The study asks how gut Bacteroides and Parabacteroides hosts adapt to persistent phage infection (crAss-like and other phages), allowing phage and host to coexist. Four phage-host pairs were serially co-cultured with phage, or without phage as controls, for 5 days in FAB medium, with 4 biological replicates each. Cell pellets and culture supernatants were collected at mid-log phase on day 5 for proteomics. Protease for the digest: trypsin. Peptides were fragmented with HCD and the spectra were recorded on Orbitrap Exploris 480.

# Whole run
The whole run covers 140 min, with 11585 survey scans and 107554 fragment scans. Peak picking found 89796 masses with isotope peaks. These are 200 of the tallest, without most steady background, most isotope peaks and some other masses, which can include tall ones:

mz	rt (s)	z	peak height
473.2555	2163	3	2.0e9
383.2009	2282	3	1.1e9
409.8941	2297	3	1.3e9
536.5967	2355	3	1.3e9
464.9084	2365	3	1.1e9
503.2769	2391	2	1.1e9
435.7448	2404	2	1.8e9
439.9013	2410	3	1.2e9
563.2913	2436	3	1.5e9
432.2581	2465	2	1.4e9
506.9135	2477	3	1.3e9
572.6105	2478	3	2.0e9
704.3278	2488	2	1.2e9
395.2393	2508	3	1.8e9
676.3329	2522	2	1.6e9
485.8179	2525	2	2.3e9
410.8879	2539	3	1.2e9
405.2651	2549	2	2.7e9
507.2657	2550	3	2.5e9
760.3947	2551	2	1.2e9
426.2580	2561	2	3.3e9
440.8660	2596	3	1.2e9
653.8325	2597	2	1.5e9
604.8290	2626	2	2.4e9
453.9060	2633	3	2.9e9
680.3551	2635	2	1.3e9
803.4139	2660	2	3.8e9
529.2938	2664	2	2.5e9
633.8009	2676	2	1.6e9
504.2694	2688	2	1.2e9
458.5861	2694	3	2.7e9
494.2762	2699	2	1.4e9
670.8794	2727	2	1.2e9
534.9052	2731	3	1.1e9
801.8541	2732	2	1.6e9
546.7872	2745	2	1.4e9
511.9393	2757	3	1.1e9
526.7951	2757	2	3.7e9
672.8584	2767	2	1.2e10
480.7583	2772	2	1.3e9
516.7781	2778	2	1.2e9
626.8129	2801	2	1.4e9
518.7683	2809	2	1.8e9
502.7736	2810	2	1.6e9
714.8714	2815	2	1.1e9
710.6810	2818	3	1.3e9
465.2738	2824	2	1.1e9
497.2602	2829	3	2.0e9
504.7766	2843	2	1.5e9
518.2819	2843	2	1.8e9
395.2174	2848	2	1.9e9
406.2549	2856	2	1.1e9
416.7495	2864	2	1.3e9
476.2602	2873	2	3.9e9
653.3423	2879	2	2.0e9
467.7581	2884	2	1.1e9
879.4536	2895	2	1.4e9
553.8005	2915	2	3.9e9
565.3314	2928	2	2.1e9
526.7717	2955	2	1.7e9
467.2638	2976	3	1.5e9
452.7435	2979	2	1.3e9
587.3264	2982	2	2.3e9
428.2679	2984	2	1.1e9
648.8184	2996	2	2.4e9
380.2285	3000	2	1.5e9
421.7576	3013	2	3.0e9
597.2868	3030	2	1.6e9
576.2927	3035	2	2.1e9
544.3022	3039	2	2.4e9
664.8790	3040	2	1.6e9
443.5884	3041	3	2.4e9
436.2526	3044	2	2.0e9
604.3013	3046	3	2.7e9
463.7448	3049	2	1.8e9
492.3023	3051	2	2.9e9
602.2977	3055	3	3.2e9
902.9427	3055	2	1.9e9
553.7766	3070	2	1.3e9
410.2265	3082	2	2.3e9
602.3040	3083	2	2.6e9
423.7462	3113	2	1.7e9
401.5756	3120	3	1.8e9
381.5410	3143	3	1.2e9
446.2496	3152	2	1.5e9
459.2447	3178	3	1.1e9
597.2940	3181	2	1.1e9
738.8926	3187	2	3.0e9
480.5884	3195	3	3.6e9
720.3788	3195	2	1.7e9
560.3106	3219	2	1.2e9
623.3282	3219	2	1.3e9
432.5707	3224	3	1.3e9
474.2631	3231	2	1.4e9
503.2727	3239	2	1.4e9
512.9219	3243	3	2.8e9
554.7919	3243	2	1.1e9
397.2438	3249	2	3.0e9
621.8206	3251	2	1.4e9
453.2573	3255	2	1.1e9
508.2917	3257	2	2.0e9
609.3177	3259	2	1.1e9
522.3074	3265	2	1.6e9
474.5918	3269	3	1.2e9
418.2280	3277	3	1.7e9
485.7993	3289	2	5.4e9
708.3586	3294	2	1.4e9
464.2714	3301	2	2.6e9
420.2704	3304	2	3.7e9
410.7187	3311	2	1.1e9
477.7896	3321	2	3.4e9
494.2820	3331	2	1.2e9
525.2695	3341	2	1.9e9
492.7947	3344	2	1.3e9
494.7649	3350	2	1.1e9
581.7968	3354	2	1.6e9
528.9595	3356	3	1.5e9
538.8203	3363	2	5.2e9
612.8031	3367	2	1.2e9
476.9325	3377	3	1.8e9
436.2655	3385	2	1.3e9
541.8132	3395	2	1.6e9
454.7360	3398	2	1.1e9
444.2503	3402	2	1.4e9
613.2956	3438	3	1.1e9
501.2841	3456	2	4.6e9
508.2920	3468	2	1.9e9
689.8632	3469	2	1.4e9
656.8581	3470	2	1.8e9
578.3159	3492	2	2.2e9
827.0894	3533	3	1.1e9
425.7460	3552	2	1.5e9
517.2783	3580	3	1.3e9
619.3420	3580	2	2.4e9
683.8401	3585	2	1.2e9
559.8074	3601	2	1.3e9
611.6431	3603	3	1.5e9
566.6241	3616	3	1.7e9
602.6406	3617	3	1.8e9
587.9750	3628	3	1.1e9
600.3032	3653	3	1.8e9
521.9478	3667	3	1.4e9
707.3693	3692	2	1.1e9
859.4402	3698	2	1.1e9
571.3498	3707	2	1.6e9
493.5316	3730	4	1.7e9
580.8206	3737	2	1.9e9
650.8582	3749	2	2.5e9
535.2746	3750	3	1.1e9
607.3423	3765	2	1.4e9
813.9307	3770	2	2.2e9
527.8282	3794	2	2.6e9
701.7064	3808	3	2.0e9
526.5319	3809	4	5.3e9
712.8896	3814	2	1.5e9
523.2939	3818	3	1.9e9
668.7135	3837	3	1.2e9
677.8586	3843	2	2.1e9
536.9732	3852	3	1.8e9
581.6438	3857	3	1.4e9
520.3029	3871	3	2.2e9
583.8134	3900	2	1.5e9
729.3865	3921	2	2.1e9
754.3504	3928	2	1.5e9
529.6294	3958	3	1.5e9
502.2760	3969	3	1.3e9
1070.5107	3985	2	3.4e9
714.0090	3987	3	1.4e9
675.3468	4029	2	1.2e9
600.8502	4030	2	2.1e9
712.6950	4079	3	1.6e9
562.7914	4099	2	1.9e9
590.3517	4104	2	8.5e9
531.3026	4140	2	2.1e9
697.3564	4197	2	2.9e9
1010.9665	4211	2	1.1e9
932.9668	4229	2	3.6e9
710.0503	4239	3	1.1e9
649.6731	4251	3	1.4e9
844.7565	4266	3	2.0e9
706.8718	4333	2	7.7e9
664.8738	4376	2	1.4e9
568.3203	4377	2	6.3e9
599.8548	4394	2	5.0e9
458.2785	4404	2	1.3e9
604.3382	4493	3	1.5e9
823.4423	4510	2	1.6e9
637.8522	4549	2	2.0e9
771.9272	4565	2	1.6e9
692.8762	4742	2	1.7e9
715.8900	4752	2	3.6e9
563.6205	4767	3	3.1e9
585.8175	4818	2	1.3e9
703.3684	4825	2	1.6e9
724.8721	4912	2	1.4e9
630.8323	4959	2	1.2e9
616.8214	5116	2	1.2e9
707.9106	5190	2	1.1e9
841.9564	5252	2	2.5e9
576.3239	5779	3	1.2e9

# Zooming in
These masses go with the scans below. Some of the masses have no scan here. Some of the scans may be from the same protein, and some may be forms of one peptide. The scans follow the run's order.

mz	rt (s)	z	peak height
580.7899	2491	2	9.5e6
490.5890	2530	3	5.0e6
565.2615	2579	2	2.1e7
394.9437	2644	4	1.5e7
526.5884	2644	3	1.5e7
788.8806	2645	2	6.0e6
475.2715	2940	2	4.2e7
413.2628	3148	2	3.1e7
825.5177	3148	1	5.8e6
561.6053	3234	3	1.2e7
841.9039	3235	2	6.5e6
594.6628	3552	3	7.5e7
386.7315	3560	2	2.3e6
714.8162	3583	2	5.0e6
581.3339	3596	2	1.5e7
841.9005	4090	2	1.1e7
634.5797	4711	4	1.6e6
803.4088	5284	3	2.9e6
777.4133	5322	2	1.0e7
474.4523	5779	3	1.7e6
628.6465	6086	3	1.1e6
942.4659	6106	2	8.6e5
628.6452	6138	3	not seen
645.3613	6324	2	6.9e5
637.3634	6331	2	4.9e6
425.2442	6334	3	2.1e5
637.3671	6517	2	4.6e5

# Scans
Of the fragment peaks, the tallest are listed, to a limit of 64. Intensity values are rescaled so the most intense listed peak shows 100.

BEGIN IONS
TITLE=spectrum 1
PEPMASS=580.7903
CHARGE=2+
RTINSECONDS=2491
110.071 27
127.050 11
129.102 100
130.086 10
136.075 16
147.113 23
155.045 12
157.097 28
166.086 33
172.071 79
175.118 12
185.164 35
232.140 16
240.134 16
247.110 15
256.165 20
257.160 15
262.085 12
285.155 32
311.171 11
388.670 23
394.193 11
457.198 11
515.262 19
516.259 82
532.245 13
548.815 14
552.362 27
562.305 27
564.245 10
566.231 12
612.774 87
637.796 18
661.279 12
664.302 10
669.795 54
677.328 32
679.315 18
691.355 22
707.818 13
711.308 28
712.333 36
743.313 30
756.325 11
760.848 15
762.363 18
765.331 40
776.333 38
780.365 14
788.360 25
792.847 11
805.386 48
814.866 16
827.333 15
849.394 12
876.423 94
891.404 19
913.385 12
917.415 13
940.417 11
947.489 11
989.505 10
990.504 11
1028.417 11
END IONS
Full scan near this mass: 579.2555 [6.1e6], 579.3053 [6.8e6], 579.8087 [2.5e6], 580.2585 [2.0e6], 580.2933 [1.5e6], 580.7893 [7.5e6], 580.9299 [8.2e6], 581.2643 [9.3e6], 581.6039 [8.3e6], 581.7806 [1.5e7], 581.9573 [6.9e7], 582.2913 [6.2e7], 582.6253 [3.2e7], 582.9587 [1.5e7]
Peak identities:
129.102,y_1-H2O
130.086,y_1-NH3
147.113,y_1
155.045,b_2-NH3
172.071,b_2
257.160,a_3
285.155,b_3
394.193,y_7-H2O^2
562.305,y_5
677.328,y_6
788.360,y_7-NH3
805.386,y_7
876.423,y_8
989.505,y_9
990.504,y_9 isotope
Sequence: GNIAQDGC(cam)VVK (confidence 99%)
Probably mixed in: GVVM(ox)NPVDHPM(ox)GGGEGR/3 at m/z 580.93, with b_2 157.097, y_1 175.118, y_2 232.140, b_3 256.165, y_6 532.245, y_8 776.333, y_10 1028.417

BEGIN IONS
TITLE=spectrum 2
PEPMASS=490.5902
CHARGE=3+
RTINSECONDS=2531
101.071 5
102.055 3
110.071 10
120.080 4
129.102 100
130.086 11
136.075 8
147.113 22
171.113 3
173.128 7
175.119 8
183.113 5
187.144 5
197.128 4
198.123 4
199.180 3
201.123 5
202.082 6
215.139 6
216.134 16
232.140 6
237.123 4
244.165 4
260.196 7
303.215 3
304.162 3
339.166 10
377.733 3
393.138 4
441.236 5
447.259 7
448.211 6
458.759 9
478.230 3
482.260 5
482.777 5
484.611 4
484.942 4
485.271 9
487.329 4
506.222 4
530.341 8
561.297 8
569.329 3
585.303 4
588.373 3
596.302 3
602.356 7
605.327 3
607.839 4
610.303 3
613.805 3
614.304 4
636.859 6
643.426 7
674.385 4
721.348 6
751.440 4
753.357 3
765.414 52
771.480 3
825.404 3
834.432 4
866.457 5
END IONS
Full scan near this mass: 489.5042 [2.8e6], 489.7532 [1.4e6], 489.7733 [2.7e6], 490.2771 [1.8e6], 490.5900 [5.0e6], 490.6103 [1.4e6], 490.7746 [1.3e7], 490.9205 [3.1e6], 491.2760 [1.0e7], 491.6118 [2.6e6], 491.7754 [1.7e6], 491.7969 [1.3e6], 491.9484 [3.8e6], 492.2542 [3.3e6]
Peak identities:
102.055,imm(E)
110.071,imm(H)
175.119,y_1
232.140,y_2
448.211,y_4
561.297,y_5
610.303,y_11^2
674.385,y_6
Sequence: HLGKEC(cam)ALITDGR (confidence 90%)

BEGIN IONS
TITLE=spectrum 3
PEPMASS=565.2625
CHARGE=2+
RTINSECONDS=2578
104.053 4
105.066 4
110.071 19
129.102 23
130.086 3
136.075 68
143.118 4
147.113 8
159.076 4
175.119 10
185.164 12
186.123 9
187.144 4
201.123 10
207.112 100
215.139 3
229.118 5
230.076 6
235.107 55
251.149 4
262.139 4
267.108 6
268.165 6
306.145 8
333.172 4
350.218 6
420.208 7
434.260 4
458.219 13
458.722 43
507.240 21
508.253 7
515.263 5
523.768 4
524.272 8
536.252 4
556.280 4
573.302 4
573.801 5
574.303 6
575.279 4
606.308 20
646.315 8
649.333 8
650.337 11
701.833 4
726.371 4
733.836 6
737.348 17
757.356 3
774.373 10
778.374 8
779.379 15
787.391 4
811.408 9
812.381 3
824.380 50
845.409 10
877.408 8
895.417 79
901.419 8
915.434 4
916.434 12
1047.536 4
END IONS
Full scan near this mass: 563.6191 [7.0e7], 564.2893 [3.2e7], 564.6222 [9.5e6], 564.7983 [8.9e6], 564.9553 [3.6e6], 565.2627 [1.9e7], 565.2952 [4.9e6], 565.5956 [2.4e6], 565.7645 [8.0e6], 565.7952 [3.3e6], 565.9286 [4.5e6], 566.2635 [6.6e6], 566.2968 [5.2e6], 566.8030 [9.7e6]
Peak identities:
104.053,imm(M)
129.102,y_1-H2O
130.086,y_1-NH3
136.075,imm(Y)
147.113,y_1
159.076,internal AS
207.112,a_2
235.107,b_2
262.139,y_2
306.145,b_3
420.208,y_4
507.240,y_5
606.308,y_6
737.348,y_7
824.380,y_8
877.408,y_9-H2O
895.417,y_9
Sequence: AYASMVSSADK (confidence 99%)

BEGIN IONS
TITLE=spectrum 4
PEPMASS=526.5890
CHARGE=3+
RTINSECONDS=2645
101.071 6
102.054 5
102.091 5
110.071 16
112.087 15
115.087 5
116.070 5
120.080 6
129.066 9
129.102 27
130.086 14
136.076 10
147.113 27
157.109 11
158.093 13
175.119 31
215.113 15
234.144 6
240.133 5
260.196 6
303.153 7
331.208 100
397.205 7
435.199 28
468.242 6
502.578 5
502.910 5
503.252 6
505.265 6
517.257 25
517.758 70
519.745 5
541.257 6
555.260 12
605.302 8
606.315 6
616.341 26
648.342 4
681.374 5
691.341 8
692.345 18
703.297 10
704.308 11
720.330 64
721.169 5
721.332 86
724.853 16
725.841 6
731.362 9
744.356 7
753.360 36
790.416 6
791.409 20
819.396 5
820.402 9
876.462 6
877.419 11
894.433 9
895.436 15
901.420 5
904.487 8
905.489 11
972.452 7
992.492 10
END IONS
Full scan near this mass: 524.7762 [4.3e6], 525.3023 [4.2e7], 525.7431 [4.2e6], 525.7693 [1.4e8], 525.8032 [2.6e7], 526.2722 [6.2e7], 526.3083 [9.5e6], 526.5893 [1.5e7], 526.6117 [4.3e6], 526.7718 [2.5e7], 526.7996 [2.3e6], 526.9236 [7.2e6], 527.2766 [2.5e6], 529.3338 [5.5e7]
Peak identities:
101.071,a_2
102.054,imm(E)
110.071,imm(H)
112.087,imm(R-NH3)
129.066,b_2
129.102,y_1-H2O
130.086,y_1-NH3
136.076,imm(Y)
147.113,y_1
158.093,a_3
234.144,y_2
303.153,y_5^2
397.205,y_3
468.242,y_4
502.578,y_13^3
502.910,y_13^3 isotope
555.260,b_10^2
605.302,y_5
724.853,y_12^2
744.356,y_13-H2O^2
753.360,y_13^2
972.452,b_9
Sequence: AGGC(cam)IRDLEHAYSK isolated at M+1 (confidence 99%)

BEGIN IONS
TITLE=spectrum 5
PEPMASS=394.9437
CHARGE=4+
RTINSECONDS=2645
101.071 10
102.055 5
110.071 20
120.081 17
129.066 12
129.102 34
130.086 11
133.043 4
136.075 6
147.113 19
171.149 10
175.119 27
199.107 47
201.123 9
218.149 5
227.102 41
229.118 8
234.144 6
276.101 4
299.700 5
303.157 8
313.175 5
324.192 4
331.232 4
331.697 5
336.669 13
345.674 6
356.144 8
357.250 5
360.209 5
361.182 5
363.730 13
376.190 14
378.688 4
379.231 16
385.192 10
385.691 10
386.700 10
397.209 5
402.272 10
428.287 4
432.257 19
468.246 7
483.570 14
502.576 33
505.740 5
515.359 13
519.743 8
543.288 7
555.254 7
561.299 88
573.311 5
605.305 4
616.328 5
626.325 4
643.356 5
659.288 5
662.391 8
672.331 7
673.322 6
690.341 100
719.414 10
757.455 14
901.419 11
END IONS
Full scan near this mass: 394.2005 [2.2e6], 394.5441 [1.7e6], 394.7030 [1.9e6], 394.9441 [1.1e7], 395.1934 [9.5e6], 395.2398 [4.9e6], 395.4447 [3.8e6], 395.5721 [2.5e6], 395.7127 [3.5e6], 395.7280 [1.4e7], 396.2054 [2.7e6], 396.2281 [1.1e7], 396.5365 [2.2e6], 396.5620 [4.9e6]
Peak identities:
101.071,a_2
102.055,imm(E)
110.071,imm(H)
129.066,b_2
129.102,y_1-H2O
130.086,y_1-NH3
133.043,imm(C(cam))
136.075,imm(Y)
147.113,y_1
199.107,y_3^2
234.144,y_2
303.157,y_5^2
397.209,y_3
468.246,y_4
483.570,y_12^3
502.576,y_13^3
555.254,b_10^2
605.305,y_5
616.328,y_10^2
Sequence: AGGC(cam)IRDLEHAYSK (confidence 99%)
Probably mixed in: AGM(ox)IALAK/2 at m/z 395.73, with y_2 218.149, b_3 276.101, y_3 331.232, y_4 402.272, y_5 515.359, y_6 662.391, y_7 719.414

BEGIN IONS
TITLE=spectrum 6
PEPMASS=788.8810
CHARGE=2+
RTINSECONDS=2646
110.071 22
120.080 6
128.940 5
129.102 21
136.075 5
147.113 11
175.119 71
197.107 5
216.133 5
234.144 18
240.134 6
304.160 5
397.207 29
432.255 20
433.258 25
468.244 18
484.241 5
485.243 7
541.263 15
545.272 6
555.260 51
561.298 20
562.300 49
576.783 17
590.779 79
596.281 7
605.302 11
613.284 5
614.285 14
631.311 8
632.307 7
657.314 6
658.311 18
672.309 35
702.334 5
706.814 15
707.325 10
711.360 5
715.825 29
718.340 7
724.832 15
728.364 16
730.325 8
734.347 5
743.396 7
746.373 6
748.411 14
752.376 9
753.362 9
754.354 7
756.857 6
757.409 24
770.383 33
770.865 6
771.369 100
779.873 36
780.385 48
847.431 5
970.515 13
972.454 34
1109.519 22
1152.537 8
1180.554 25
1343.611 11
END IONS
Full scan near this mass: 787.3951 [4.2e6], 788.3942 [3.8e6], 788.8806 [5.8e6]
Same neutral mass as scan 5, at another charge and at about the same time. The peaks in common include that scan's b_10^2, y_1, y_2, y_3, y_4 and y_5.
Peak identities:
110.071,imm(H)
129.102,y_1-H2O
136.075,imm(Y)
147.113,y_1
216.133,y_2-H2O
234.144,y_2
397.207,y_3
468.244,y_4
555.260,b_10^2
590.779,b_11^2
605.302,y_5
672.309,b_12^2
702.334,a_7
706.814,b_13-H2O^2
715.825,b_13^2
730.325,b_7
734.347,y_6
753.362,y_13^2
779.873,precursor-H2O^2
847.431,y_7
972.454,b_9
1109.519,b_10
1180.554,b_11
1343.611,b_12
Sequence: AGGC(cam)IRDLEHAYSK (confidence 99%)

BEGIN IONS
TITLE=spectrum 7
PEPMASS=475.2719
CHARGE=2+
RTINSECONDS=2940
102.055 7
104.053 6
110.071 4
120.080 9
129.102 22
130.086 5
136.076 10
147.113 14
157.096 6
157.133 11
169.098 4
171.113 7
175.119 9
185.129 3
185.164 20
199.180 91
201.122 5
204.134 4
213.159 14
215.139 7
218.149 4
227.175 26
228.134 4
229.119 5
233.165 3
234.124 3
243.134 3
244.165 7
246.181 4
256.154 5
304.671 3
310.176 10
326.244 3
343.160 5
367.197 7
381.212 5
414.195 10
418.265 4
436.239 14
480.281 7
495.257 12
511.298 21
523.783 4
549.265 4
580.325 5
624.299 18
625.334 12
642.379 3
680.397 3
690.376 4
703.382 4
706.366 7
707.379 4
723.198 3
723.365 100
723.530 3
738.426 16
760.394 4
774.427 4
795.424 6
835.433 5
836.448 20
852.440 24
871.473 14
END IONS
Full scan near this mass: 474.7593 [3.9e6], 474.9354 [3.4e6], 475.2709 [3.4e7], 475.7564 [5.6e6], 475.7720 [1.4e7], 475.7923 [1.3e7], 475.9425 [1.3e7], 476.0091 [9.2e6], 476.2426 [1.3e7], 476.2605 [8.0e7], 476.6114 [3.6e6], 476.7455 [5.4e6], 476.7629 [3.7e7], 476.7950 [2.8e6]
Peak identities:
102.055,imm(E)
129.102,y_1-H2O
130.086,y_1-NH3
136.076,imm(Y)
147.113,y_1
185.164,internal IV-CO
199.180,a_2
201.122,internal VE-CO
213.159,internal IV
227.175,b_2
229.119,internal VE
310.176,y_2
326.244,b_3
343.160,internal VEN
381.212,y_3
414.195,internal VENA
495.257,y_4
624.299,y_5
723.365,y_6
836.448,y_7
Sequence: LIVENAYK (confidence 99%)
Probably mixed in: VGDTVLYGK/2 at m/z 476.26, with b_2 157.096, y_2 204.134, y_3 367.197, y_4 480.281, y_6 680.397, y_7 795.424, y_8 852.440

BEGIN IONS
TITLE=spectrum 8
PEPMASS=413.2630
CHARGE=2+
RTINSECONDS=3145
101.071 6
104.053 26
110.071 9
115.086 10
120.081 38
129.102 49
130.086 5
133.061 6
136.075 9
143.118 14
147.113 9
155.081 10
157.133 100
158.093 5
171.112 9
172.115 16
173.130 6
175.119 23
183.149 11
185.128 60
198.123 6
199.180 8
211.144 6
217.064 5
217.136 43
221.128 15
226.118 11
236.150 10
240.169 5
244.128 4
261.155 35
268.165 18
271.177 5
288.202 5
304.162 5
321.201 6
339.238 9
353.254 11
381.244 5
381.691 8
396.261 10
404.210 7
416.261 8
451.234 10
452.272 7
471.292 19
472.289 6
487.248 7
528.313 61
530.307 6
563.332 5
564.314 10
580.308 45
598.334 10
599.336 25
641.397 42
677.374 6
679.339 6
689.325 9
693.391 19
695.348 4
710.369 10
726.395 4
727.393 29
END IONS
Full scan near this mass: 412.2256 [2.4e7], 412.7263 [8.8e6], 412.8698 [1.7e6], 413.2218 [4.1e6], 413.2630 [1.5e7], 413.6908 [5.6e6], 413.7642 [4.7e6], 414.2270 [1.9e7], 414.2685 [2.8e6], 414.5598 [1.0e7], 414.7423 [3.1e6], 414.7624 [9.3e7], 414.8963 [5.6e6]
Peak identities:
133.061,y_1
157.133,a_2
185.128,b_2
236.150,y_4^2
244.128,y_2-NH3
261.155,y_2
268.165,internal IGP
321.201,y_6^2
339.238,internal PIK
396.261,internal GPIK
471.292,y_4
528.313,y_5
641.397,y_6
Sequence: ALIGPIKN (confidence 99%)

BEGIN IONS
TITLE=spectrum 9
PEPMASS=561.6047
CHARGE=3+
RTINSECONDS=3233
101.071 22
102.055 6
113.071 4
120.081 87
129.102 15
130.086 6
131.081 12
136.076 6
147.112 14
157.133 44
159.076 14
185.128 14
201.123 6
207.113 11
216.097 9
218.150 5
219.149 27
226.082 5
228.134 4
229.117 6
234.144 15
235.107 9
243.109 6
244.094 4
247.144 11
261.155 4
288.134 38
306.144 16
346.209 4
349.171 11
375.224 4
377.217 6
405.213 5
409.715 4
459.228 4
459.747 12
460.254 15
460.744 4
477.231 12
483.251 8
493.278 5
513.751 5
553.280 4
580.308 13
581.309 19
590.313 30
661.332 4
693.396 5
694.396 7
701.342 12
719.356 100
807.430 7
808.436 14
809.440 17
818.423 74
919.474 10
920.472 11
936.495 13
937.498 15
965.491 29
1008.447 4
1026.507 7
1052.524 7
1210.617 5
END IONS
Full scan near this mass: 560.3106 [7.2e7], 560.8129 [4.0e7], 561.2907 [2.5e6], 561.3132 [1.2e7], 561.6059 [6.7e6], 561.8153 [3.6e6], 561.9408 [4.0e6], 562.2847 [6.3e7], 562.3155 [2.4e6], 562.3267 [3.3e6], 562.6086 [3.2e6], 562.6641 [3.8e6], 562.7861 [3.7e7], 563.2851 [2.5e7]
Peak identities:
101.071,imm(Q)
102.055,imm(E)
120.081,imm(F)
129.102,y_1-H2O
130.086,y_1-NH3
147.112,y_1
216.097,a_2
226.082,b_2-H2O
244.094,b_2
513.751,y_8^2
661.332,y_11-NH3^2
1210.617,y_10
Sequence: NETQALSC(cam)DEKLFK (confidence 90%)
Probably mixed in: ASFVELQDSK/2 at m/z 562.28, with b_2 159.076, y_2 234.144, b_3 306.144, y_3 349.171, b_4 405.213, y_4 477.231, y_5 590.313, y_6 719.356, y_7 818.423, y_8 965.491, y_9 1052.524

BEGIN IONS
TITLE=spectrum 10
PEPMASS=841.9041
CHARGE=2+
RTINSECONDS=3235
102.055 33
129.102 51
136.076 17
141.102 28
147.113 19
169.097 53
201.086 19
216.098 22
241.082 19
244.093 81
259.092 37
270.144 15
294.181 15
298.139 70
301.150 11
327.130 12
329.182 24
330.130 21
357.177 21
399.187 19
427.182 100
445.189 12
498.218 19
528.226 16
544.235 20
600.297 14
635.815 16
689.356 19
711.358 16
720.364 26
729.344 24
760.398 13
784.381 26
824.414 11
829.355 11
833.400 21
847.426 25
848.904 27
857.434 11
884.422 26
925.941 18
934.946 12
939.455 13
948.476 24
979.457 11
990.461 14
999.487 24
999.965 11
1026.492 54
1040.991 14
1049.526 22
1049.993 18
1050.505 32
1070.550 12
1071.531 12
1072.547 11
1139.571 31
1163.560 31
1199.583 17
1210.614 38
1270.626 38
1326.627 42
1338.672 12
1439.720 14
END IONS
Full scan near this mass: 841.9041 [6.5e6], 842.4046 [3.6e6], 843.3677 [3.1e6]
The same neutral mass as scan 9, in a different charge state and at about the same time. The peaks in common include scan 9's b_2, y_1 and y_10.
Peak identities:
102.055,imm(E)
129.102,y_1-H2O
147.113,y_1
216.098,a_2
244.093,b_2
294.181,y_2
301.150,internal TQA
327.130,b_3-H2O
544.235,b_5
711.358,y_12-H2O^2
720.364,y_12^2
833.400,precursor-NH3^2
939.455,y_7
1026.492,y_8
1139.571,y_9
1210.614,y_10
1338.672,y_11
1439.720,y_12
Sequence: NETQALSC(cam)DEKLFK (confidence 99%)

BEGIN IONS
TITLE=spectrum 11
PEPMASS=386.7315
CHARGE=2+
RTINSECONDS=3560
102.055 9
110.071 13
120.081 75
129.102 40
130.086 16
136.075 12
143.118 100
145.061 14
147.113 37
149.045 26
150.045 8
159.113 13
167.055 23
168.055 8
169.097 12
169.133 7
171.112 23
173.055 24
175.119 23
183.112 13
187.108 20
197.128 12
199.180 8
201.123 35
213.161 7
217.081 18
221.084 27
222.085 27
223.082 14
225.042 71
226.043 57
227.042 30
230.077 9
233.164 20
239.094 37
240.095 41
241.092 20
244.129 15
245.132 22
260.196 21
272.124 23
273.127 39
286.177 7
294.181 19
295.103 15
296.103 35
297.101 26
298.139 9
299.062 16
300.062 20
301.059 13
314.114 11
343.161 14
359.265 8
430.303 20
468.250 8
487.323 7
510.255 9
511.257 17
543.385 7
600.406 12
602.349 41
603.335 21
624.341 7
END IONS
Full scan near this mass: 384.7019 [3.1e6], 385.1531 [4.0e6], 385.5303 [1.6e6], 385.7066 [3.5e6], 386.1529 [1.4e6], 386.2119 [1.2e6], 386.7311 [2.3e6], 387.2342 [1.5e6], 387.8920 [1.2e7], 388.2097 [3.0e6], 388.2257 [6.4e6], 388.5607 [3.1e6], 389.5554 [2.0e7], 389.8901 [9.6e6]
Peak identities:
129.102,y_1-H2O
130.086,y_1-NH3
145.061,a_2
147.113,y_1
173.055,b_2
230.077,b_3
260.196,y_2
343.161,b_4
359.265,y_3
430.303,y_4
543.385,y_5
600.406,y_6
Sequence: DGGLAVLK (confidence 90%)

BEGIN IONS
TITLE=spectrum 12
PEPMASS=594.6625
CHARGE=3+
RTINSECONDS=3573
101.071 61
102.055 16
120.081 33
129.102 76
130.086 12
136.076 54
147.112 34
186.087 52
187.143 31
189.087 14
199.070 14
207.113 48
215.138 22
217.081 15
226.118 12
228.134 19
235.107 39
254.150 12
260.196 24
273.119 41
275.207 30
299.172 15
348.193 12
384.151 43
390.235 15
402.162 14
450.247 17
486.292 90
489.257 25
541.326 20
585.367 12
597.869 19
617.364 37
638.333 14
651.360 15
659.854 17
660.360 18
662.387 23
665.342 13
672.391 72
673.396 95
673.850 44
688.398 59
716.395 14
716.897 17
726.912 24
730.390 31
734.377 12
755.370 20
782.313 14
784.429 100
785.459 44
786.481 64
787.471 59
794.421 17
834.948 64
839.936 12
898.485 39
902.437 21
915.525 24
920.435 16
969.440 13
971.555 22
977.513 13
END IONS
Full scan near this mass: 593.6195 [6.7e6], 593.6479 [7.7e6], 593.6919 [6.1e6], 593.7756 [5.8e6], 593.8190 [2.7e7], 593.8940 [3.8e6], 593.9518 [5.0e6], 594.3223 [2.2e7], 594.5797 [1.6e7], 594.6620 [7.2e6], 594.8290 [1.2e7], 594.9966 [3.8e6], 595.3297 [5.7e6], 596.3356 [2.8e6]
Peak identities:
102.055,imm(E)
187.143,a_2
215.138,b_2
228.134,y_4-NH3^2
541.326,y_10^2
597.869,y_11^2
662.387,y_12^2
726.912,y_13^2
784.429,y_14^2
834.948,y_15^2
Sequence: LTDEELAARPITPVTR (confidence 90%)

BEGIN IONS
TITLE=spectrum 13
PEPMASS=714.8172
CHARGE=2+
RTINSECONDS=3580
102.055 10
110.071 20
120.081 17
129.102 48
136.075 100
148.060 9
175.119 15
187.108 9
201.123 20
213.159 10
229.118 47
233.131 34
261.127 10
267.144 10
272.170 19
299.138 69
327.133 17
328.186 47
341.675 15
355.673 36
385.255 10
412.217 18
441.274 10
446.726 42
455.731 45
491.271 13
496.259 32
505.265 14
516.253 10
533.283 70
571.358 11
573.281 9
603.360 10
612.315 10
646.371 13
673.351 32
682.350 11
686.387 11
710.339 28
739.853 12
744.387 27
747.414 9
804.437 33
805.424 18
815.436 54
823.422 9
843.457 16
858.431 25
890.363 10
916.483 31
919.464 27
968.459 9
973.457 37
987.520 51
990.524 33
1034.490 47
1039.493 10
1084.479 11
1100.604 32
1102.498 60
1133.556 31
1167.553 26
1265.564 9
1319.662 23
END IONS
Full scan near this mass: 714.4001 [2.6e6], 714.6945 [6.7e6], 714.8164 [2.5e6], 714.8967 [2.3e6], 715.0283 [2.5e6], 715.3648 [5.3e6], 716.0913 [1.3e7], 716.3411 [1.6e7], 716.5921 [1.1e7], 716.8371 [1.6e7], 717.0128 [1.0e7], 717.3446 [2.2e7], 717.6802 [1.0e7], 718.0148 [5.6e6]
Peak identities:
102.055,imm(E)
136.075,imm(Y)
175.119,y_1
272.170,y_2
299.138,a_2
327.133,b_2
385.255,y_3
571.358,y_5
686.387,y_6
858.431,y_8
973.457,y_9
1084.479,y_10-H2O
1102.498,y_10
1265.564,y_11
Sequence: YYEDGDDSVLPR (confidence 99%)
Probably mixed in: KVC(cam)NAHISVVDDGTIPFNR/3 at m/z 714.70, with y_4 533.283, b_5 573.281, b_6 710.339, y_6 747.414, y_7 804.437, b_7 823.422, y_8 919.464, y_9 1034.490, y_10 1133.556, y_12 1319.662

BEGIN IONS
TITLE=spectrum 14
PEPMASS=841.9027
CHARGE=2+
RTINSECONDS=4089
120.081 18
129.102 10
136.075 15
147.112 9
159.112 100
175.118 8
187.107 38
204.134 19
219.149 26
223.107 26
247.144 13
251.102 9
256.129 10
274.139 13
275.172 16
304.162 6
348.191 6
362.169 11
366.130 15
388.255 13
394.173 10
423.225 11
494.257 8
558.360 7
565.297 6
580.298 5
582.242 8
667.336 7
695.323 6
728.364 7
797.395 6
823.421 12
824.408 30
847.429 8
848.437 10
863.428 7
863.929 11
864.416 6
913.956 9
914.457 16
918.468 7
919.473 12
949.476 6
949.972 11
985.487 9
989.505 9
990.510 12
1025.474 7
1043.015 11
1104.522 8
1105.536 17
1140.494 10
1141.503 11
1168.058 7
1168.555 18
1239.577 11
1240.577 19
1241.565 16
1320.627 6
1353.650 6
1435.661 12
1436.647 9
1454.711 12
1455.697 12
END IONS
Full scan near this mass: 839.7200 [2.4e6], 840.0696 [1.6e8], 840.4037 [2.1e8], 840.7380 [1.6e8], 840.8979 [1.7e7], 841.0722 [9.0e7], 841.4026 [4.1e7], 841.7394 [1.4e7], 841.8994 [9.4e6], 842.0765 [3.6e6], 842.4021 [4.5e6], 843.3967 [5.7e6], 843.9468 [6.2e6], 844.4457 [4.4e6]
Peak identities:
120.081,imm(F)
129.102,y_1-H2O
147.112,y_1
187.107,y_2-NH3
204.134,y_2
219.149,a_2
247.144,b_2
275.172,y_3
362.169,b_3
388.255,y_4
558.360,y_6
847.429,y_8
848.437,y_8 isotope
918.468,y_9
919.473,y_9 isotope
989.505,y_10
990.510,y_10 isotope
1104.522,y_11
1105.536,y_11 isotope
Sequence: VFDSQDAAC(cam)EGILAGK isolated at M+2 (confidence 99%)

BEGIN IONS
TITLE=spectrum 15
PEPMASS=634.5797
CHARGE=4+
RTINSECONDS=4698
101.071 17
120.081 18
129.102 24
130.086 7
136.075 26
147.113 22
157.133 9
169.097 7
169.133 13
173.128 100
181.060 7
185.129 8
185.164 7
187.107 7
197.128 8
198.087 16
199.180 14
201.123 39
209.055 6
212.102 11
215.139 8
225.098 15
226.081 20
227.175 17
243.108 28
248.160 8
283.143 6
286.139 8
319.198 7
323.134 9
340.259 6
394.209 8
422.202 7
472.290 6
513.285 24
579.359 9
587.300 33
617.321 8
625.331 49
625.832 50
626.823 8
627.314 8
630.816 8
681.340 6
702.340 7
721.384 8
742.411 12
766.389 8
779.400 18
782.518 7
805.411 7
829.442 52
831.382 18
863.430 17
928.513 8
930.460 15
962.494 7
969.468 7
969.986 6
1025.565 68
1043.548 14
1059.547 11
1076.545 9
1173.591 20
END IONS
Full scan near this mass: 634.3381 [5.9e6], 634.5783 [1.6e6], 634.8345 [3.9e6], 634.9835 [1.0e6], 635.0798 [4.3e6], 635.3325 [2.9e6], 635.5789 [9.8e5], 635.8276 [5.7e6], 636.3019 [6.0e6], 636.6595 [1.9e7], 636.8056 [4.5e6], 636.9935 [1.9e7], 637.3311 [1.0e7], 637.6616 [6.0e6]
Peak identities:
129.102,y_1-H2O
130.086,y_1-NH3
136.075,imm(Y)
147.113,y_1
173.128,a_2
201.123,b_2
286.139,internal ADV
587.300,y_10^2
630.816,y_11^2
681.340,y_12^2
721.384,b_14-H2O^2
766.389,y_14^2
863.430,y_7
962.494,y_8
1043.548,b_10-H2O
1076.545,y_9
1173.591,y_10
Sequence: SLADVINKYGITSPNVC(cam)EEAVKK (confidence 90%)
Probably mixed in: QNPVSYFLATK/2 at m/z 634.34, with b_2 243.108, y_2 248.160, y_3 319.198, y_6 742.411, y_7 829.442, y_8 928.513, y_9 1025.565

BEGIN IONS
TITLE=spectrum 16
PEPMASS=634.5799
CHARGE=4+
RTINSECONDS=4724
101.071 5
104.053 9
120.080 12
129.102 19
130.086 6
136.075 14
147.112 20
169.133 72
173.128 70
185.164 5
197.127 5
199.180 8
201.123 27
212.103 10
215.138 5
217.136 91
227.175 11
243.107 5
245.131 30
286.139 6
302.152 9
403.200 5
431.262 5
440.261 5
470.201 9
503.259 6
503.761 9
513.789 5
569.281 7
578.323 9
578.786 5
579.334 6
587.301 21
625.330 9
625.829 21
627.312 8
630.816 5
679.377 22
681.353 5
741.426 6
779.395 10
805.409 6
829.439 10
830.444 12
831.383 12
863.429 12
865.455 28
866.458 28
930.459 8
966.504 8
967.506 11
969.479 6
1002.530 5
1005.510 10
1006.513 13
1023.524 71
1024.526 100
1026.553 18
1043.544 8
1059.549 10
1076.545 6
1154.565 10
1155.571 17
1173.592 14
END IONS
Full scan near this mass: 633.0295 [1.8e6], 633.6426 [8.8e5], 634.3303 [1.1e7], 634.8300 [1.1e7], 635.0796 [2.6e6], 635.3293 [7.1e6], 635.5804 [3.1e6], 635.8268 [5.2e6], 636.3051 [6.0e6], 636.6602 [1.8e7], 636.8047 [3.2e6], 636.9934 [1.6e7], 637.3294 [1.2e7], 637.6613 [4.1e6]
Same precursor as scan 15 and at about the same time. Recurring here: scan 15's b_2, y_1, y_7, y_9, y_10, y_10^2 and y_11^2.
Peak identities:
129.102,y_1-H2O
130.086,y_1-NH3
136.075,imm(Y)
147.112,y_1
173.128,a_2
201.123,b_2
286.139,internal ADV
578.786,y_10-NH3^2
587.301,y_10^2
630.816,y_11^2
863.429,y_7
1043.544,b_10-H2O
1076.545,y_9
1155.571,y_10-H2O
1173.592,y_10
Sequence: SLADVINKYGITSPNVC(cam)EEAVKK (confidence 90%)
Probably mixed in: LMGTWTFNAVK/2 at m/z 634.33, with b_2 245.131, b_3 302.152, b_4 403.200, y_4 431.262, y_6 679.377, y_7 865.455, y_8 966.504, y_9 1023.524, y_10 1154.565

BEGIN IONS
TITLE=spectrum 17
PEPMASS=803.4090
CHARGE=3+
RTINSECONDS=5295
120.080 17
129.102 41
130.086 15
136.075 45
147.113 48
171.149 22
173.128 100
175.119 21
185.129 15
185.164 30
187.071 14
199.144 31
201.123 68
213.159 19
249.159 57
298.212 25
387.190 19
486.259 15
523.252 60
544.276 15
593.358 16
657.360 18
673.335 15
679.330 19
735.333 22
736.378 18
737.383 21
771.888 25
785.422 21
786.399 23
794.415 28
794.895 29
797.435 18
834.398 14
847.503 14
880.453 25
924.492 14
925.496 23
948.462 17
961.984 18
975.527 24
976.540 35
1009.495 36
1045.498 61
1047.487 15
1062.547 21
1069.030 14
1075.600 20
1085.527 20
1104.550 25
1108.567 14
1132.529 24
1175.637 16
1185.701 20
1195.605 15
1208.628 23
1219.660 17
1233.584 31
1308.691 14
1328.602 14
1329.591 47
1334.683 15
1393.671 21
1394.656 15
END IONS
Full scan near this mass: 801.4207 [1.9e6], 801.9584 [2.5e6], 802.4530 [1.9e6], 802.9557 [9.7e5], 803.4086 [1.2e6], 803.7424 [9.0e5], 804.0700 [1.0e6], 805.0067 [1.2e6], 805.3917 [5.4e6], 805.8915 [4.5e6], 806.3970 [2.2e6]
Peak identities:
129.102,y_1-H2O
130.086,y_1-NH3
136.075,imm(Y)
147.113,y_1
173.128,a_2
201.123,b_2
387.190,b_4
486.259,b_5
523.252,y_9^2
735.333,y_6
834.398,y_7
948.462,y_8
961.984,y_17^2
1045.498,y_9
1062.547,b_10
1069.030,y_19^2
1104.550,y_20^2
1132.529,y_10
1175.637,b_11
1233.584,y_11
Sequence: SLADVIDKYGITSPNVC(cam)EEAVK (confidence 99%)

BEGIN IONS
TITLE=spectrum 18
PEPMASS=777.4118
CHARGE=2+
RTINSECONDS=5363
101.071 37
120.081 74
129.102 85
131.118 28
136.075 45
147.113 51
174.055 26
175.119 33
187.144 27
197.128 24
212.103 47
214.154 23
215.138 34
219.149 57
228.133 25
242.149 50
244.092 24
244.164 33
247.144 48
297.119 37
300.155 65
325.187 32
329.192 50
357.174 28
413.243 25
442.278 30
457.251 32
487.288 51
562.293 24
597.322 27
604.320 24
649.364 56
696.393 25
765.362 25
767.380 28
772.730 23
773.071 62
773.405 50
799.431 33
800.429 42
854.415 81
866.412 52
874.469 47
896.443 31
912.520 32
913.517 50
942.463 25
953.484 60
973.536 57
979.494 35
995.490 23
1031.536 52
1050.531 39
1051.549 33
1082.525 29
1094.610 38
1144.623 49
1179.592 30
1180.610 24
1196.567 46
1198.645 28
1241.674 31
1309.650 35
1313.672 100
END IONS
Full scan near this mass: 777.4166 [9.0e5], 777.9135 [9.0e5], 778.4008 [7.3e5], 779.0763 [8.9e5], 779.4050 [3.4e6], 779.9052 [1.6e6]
Peak identities:
101.071,imm(Q)
175.119,y_1
214.154,a_2
242.149,b_2
329.192,y_3
357.174,b_3
442.278,y_4
562.293,y_10-NH3^2
799.431,y_7
866.412,b_8-H2O
912.520,y_8
979.494,b_9-H2O
1180.610,y_11-NH3
Sequence: IQDGDIIEIDIPGR (confidence 99%)

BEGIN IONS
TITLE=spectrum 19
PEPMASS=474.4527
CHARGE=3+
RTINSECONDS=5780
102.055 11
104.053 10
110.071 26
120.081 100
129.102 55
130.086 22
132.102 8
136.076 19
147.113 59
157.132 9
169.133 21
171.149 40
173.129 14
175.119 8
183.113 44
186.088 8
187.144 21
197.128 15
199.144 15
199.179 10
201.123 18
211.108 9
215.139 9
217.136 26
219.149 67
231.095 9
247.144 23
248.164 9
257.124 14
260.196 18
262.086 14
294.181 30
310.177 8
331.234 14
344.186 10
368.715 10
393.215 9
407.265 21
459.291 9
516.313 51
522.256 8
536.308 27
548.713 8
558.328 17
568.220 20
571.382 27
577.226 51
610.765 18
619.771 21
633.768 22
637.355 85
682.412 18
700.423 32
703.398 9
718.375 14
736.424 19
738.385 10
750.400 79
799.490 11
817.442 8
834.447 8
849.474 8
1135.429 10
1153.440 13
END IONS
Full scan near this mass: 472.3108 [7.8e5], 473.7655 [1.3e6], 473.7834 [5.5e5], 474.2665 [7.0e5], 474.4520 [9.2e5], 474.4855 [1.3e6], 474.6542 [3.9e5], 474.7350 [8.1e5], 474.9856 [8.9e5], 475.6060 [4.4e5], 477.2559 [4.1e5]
Peak identities: none
Sequence: no confident match

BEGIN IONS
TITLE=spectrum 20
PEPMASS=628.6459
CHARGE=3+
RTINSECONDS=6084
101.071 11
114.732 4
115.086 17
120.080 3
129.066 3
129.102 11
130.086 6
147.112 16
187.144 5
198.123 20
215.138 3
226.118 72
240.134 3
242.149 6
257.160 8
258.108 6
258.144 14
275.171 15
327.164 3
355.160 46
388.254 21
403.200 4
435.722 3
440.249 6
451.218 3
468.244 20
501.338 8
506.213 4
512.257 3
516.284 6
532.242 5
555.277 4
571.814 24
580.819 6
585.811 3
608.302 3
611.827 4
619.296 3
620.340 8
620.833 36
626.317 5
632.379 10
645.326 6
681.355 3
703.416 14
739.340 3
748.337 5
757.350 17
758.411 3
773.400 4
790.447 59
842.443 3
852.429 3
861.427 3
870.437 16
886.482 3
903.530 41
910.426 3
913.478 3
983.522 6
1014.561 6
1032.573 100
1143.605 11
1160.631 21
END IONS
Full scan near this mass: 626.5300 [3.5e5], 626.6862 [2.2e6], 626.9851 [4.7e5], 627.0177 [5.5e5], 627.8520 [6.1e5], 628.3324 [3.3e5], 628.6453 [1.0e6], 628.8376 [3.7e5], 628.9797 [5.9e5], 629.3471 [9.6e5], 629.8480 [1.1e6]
Peak identities:
101.071,imm(Q)
506.213,y_4
619.296,y_5
748.337,y_6
861.427,y_7
910.426,b_8
Sequence: NPQEALEQIIELGC(cam)NR (confidence 80%)

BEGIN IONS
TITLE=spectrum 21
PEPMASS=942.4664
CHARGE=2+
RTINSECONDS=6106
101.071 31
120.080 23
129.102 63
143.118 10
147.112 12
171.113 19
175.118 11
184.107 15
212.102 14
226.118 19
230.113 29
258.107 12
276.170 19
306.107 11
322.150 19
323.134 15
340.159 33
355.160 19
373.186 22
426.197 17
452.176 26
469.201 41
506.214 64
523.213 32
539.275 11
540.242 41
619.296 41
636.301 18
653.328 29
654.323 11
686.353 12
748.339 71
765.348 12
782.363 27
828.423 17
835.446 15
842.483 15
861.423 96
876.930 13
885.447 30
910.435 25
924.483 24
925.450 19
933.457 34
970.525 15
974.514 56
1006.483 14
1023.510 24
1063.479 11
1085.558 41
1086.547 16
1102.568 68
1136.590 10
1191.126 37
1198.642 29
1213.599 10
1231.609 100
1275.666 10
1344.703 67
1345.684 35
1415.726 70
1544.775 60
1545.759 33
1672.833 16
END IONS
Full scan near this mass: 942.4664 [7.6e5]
Peak identities:
101.071,imm(Q)
143.118,internal LG-CO
171.113,internal LG
175.118,y_1
184.107,a_2
212.102,b_2
226.118,internal PQ
230.113,internal QE-CO
258.107,internal QE
322.150,b_3-H2O
323.134,b_3-NH3
340.159,b_3
355.160,internal PQE
426.197,internal PQEA
452.176,b_4-NH3
469.201,b_4
506.214,y_4
523.213,b_5-NH3
540.242,b_5
619.296,y_5
636.301,b_6-NH3
653.328,b_6
748.339,y_6
765.348,b_7-NH3
782.363,b_7
861.423,y_7
876.930,y_15-NH3^2
885.447,y_15^2
910.435,b_8
933.457,precursor-H2O^2
974.514,y_8
1006.483,b_9-NH3
1023.510,b_9
1085.558,y_9-NH3
1102.568,y_9
1136.590,b_10
1213.599,y_10-H2O
1231.609,y_10
1344.703,y_11
1415.726,y_12
1544.775,y_13
1672.833,y_14
Sequence: NPQEALEQIIELGC(cam)NR (confidence 99%)

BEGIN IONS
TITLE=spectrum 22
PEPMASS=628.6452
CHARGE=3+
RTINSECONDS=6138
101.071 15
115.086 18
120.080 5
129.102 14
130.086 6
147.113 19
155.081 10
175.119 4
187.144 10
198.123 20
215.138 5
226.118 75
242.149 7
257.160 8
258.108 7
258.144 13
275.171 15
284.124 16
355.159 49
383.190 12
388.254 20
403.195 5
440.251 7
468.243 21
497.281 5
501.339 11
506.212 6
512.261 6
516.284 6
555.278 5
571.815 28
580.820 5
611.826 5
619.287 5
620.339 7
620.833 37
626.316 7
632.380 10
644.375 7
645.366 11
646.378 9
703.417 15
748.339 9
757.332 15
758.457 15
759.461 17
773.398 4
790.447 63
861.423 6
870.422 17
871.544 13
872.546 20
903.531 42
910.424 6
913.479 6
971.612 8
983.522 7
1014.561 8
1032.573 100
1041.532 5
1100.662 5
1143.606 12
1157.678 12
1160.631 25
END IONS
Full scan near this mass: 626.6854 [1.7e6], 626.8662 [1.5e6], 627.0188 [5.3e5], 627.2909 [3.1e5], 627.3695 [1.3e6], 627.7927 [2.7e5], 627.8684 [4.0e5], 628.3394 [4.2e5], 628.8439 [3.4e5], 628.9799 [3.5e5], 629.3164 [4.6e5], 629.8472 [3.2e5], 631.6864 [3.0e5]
Same neutral mass as scan 21, at another charge. Recurring here: that scan's b_8, y_1, y_4, y_6 and y_7.
Peak identities:
101.071,imm(Q)
175.119,y_1
506.212,y_4
748.339,y_6
861.423,y_7
910.424,b_8
Sequence: NPQEALEQIIELGC(cam)NR (confidence 90%)

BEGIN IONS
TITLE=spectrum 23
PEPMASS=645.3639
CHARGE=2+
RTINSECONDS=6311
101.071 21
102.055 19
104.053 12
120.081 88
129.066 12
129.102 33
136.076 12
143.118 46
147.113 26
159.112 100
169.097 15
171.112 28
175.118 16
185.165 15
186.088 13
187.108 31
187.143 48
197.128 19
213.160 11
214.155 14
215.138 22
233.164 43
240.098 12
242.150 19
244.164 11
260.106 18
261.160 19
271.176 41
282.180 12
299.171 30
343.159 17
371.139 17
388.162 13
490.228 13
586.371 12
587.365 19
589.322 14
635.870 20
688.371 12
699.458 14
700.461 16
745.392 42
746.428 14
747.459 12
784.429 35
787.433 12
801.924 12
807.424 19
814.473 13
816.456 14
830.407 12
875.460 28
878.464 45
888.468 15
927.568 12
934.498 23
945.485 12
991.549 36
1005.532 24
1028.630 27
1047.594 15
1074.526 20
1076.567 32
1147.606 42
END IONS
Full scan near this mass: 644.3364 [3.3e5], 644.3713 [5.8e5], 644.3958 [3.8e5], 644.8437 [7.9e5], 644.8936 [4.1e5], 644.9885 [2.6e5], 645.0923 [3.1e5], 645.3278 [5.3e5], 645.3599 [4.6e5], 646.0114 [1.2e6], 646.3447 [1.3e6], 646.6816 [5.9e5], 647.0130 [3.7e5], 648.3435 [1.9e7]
Peak identities:
101.071,a_2
102.055,imm(E)
104.053,imm(M)
129.066,b_2
129.102,y_1-H2O
147.113,y_1
186.088,b_3
271.176,a_4
299.171,b_4
807.424,y_7
878.464,y_8
991.549,y_9
Sequence: AGGIIAIM(ox)SELAK (confidence 90%)
Probably mixed in: SVFLNDIAAAFEASQKPK/3 at m/z 646.01, with b_2 187.108, y_2 244.164, y_7 787.433, y_8 934.498, y_9 1005.532, y_10 1076.567, y_11 1147.606

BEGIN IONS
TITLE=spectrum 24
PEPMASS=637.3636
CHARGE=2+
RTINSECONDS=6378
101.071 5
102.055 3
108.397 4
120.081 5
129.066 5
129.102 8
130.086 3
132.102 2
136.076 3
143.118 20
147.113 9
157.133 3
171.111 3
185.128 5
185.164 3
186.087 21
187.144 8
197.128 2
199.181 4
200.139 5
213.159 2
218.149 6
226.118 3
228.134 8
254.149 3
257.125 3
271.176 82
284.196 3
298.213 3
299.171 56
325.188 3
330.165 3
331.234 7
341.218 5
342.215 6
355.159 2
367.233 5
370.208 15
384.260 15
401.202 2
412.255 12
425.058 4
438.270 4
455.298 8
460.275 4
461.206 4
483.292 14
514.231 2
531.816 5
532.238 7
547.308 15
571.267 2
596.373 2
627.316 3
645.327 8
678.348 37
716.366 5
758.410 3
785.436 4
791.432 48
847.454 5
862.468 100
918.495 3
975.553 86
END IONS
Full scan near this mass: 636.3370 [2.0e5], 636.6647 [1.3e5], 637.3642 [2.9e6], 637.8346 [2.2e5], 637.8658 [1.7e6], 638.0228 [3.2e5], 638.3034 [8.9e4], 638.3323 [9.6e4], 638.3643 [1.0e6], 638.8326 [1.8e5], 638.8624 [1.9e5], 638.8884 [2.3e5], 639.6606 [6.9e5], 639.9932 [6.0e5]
Compared with scan 23, the neutral mass is about 16.00 Da lighter. Shared peaks include scan 23's b_2, b_3, b_4 and y_1. Shifted by that mass: that scan's y_7 to 791.432, y_8 to 862.468, y_9 to 975.553.
Peak identities:
101.071,a_2
102.055,imm(E)
129.066,b_2
129.102,y_1-H2O
130.086,y_1-NH3
143.118,internal GI-CO
147.113,y_1
157.133,internal IA-CO
171.111,internal GI
185.128,internal IA
186.087,b_3
200.139,y_2-H2O
218.149,y_2
228.134,internal GGI
271.176,a_4
284.196,internal GII
298.213,internal IIA
299.171,b_4
330.165,internal SEL
331.234,y_3
341.218,internal GGII
384.260,a_5
401.202,internal SELA
412.255,b_5
455.298,a_6
460.275,y_4
461.206,internal IMSE
483.292,b_6
547.308,y_5
596.373,b_7
678.348,y_6
791.432,y_7
862.468,y_8
975.553,y_9
Sequence: AGGIIAIMSELAK (confidence 99%)

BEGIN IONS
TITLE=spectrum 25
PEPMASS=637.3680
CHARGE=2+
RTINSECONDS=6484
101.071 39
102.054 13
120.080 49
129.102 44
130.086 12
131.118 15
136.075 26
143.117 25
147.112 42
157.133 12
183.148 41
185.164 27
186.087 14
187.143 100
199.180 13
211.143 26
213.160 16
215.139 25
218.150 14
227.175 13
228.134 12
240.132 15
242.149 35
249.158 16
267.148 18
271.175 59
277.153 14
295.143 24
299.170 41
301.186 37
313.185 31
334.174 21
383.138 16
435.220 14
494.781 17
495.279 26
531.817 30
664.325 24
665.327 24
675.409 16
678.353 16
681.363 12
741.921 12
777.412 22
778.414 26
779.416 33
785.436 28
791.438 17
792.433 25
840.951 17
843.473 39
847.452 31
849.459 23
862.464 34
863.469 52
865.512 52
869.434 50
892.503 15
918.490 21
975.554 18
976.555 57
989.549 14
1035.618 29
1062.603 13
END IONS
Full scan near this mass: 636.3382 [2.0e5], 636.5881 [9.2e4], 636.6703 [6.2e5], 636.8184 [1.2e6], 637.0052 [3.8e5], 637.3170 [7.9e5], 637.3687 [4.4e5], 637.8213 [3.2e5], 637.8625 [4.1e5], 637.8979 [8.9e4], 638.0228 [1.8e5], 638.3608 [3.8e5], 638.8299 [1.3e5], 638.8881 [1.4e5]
The same precursor as scan 24, but 2 min later. Recurring here: scan 24's b_3, b_4, y_1, y_2, y_6, y_7, y_8 and y_9.
Peak identities:
101.071,a_2
102.054,imm(E)
129.102,y_1-H2O
130.086,y_1-NH3
147.112,y_1
186.087,b_3
218.150,y_2
271.175,a_4
299.170,b_4
678.353,y_6
791.438,y_7
862.464,y_8
975.554,y_9
Sequence: AGGIIAIMSELAK (confidence 90%)

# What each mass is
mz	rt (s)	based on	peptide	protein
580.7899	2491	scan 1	GNIAQDGC(cam)VVK	ilvD
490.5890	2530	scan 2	HLGKEC(cam)ALITDGR	ilvD
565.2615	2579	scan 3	AYASMVSSADK	ilvD
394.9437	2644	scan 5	AGGC(cam)IRDLEHAYSK	ilvD
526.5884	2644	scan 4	AGGC(cam)IRDLEHAYSK isolated at M+1	ilvD
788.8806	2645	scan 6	AGGC(cam)IRDLEHAYSK	ilvD
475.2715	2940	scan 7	LIVENAYK	a variant or close relative of ilvD
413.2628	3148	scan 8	ALIGPIKN	cutC
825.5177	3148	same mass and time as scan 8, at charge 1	ALIGPIKN	cutC
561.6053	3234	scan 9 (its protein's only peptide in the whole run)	NETQALSC(cam)DEKLFK	rsmA (rests on one peptide)
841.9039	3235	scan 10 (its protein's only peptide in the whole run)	NETQALSC(cam)DEKLFK	rsmA (rests on one peptide)
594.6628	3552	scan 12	LTDEELAARPITPVTR	ilvD
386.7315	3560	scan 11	DGGLAVLK	ilvD
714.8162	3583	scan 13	YYEDGDDSVLPR	ilvD
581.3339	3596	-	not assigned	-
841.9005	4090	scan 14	VFDSQDAAC(cam)EGILAGK isolated at M+2	ilvD
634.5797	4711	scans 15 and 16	SLADVINKYGITSPNVC(cam)EEAVKK	a variant or close relative of ilvD
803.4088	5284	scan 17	SLADVIDKYGITSPNVC(cam)EEAVK	ilvD
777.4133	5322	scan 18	IQDGDIIEIDIPGR	ilvD
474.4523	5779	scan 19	not assigned	-
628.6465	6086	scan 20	NPQEALEQIIELGC(cam)NR (uncertain)	cutC, if the peptide is right
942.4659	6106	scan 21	NPQEALEQIIELGC(cam)NR	cutC
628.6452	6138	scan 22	NPQEALEQIIELGC(cam)NR	cutC
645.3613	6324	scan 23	AGGIIAIM(ox)SELAK	ilvD
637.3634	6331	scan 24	AGGIIAIMSELAK	ilvD
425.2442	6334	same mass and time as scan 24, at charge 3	AGGIIAIMSELAK	ilvD
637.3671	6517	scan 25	AGGIIAIMSELAK	ilvD

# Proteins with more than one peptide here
- Scans 1, 2, 3, 4, 5, 6, 7, 11, 12, 13, 14, 15, 16, 17, 18, 23, 24 and 25: 13 peptides of Dihydroxy-acid dehydratase (ilvD, A0A415N215, Bacteroides intestinalis) or of its close relatives.
- Scans 8, 21 and 22: 2 peptides of PF03932 family protein CutC (cutC, A0AAQ0RUI1, Bacteroides intestinalis). These scans cover residues 132-147 and 246-253 of its 253 residues. Scan 20 may belong here too.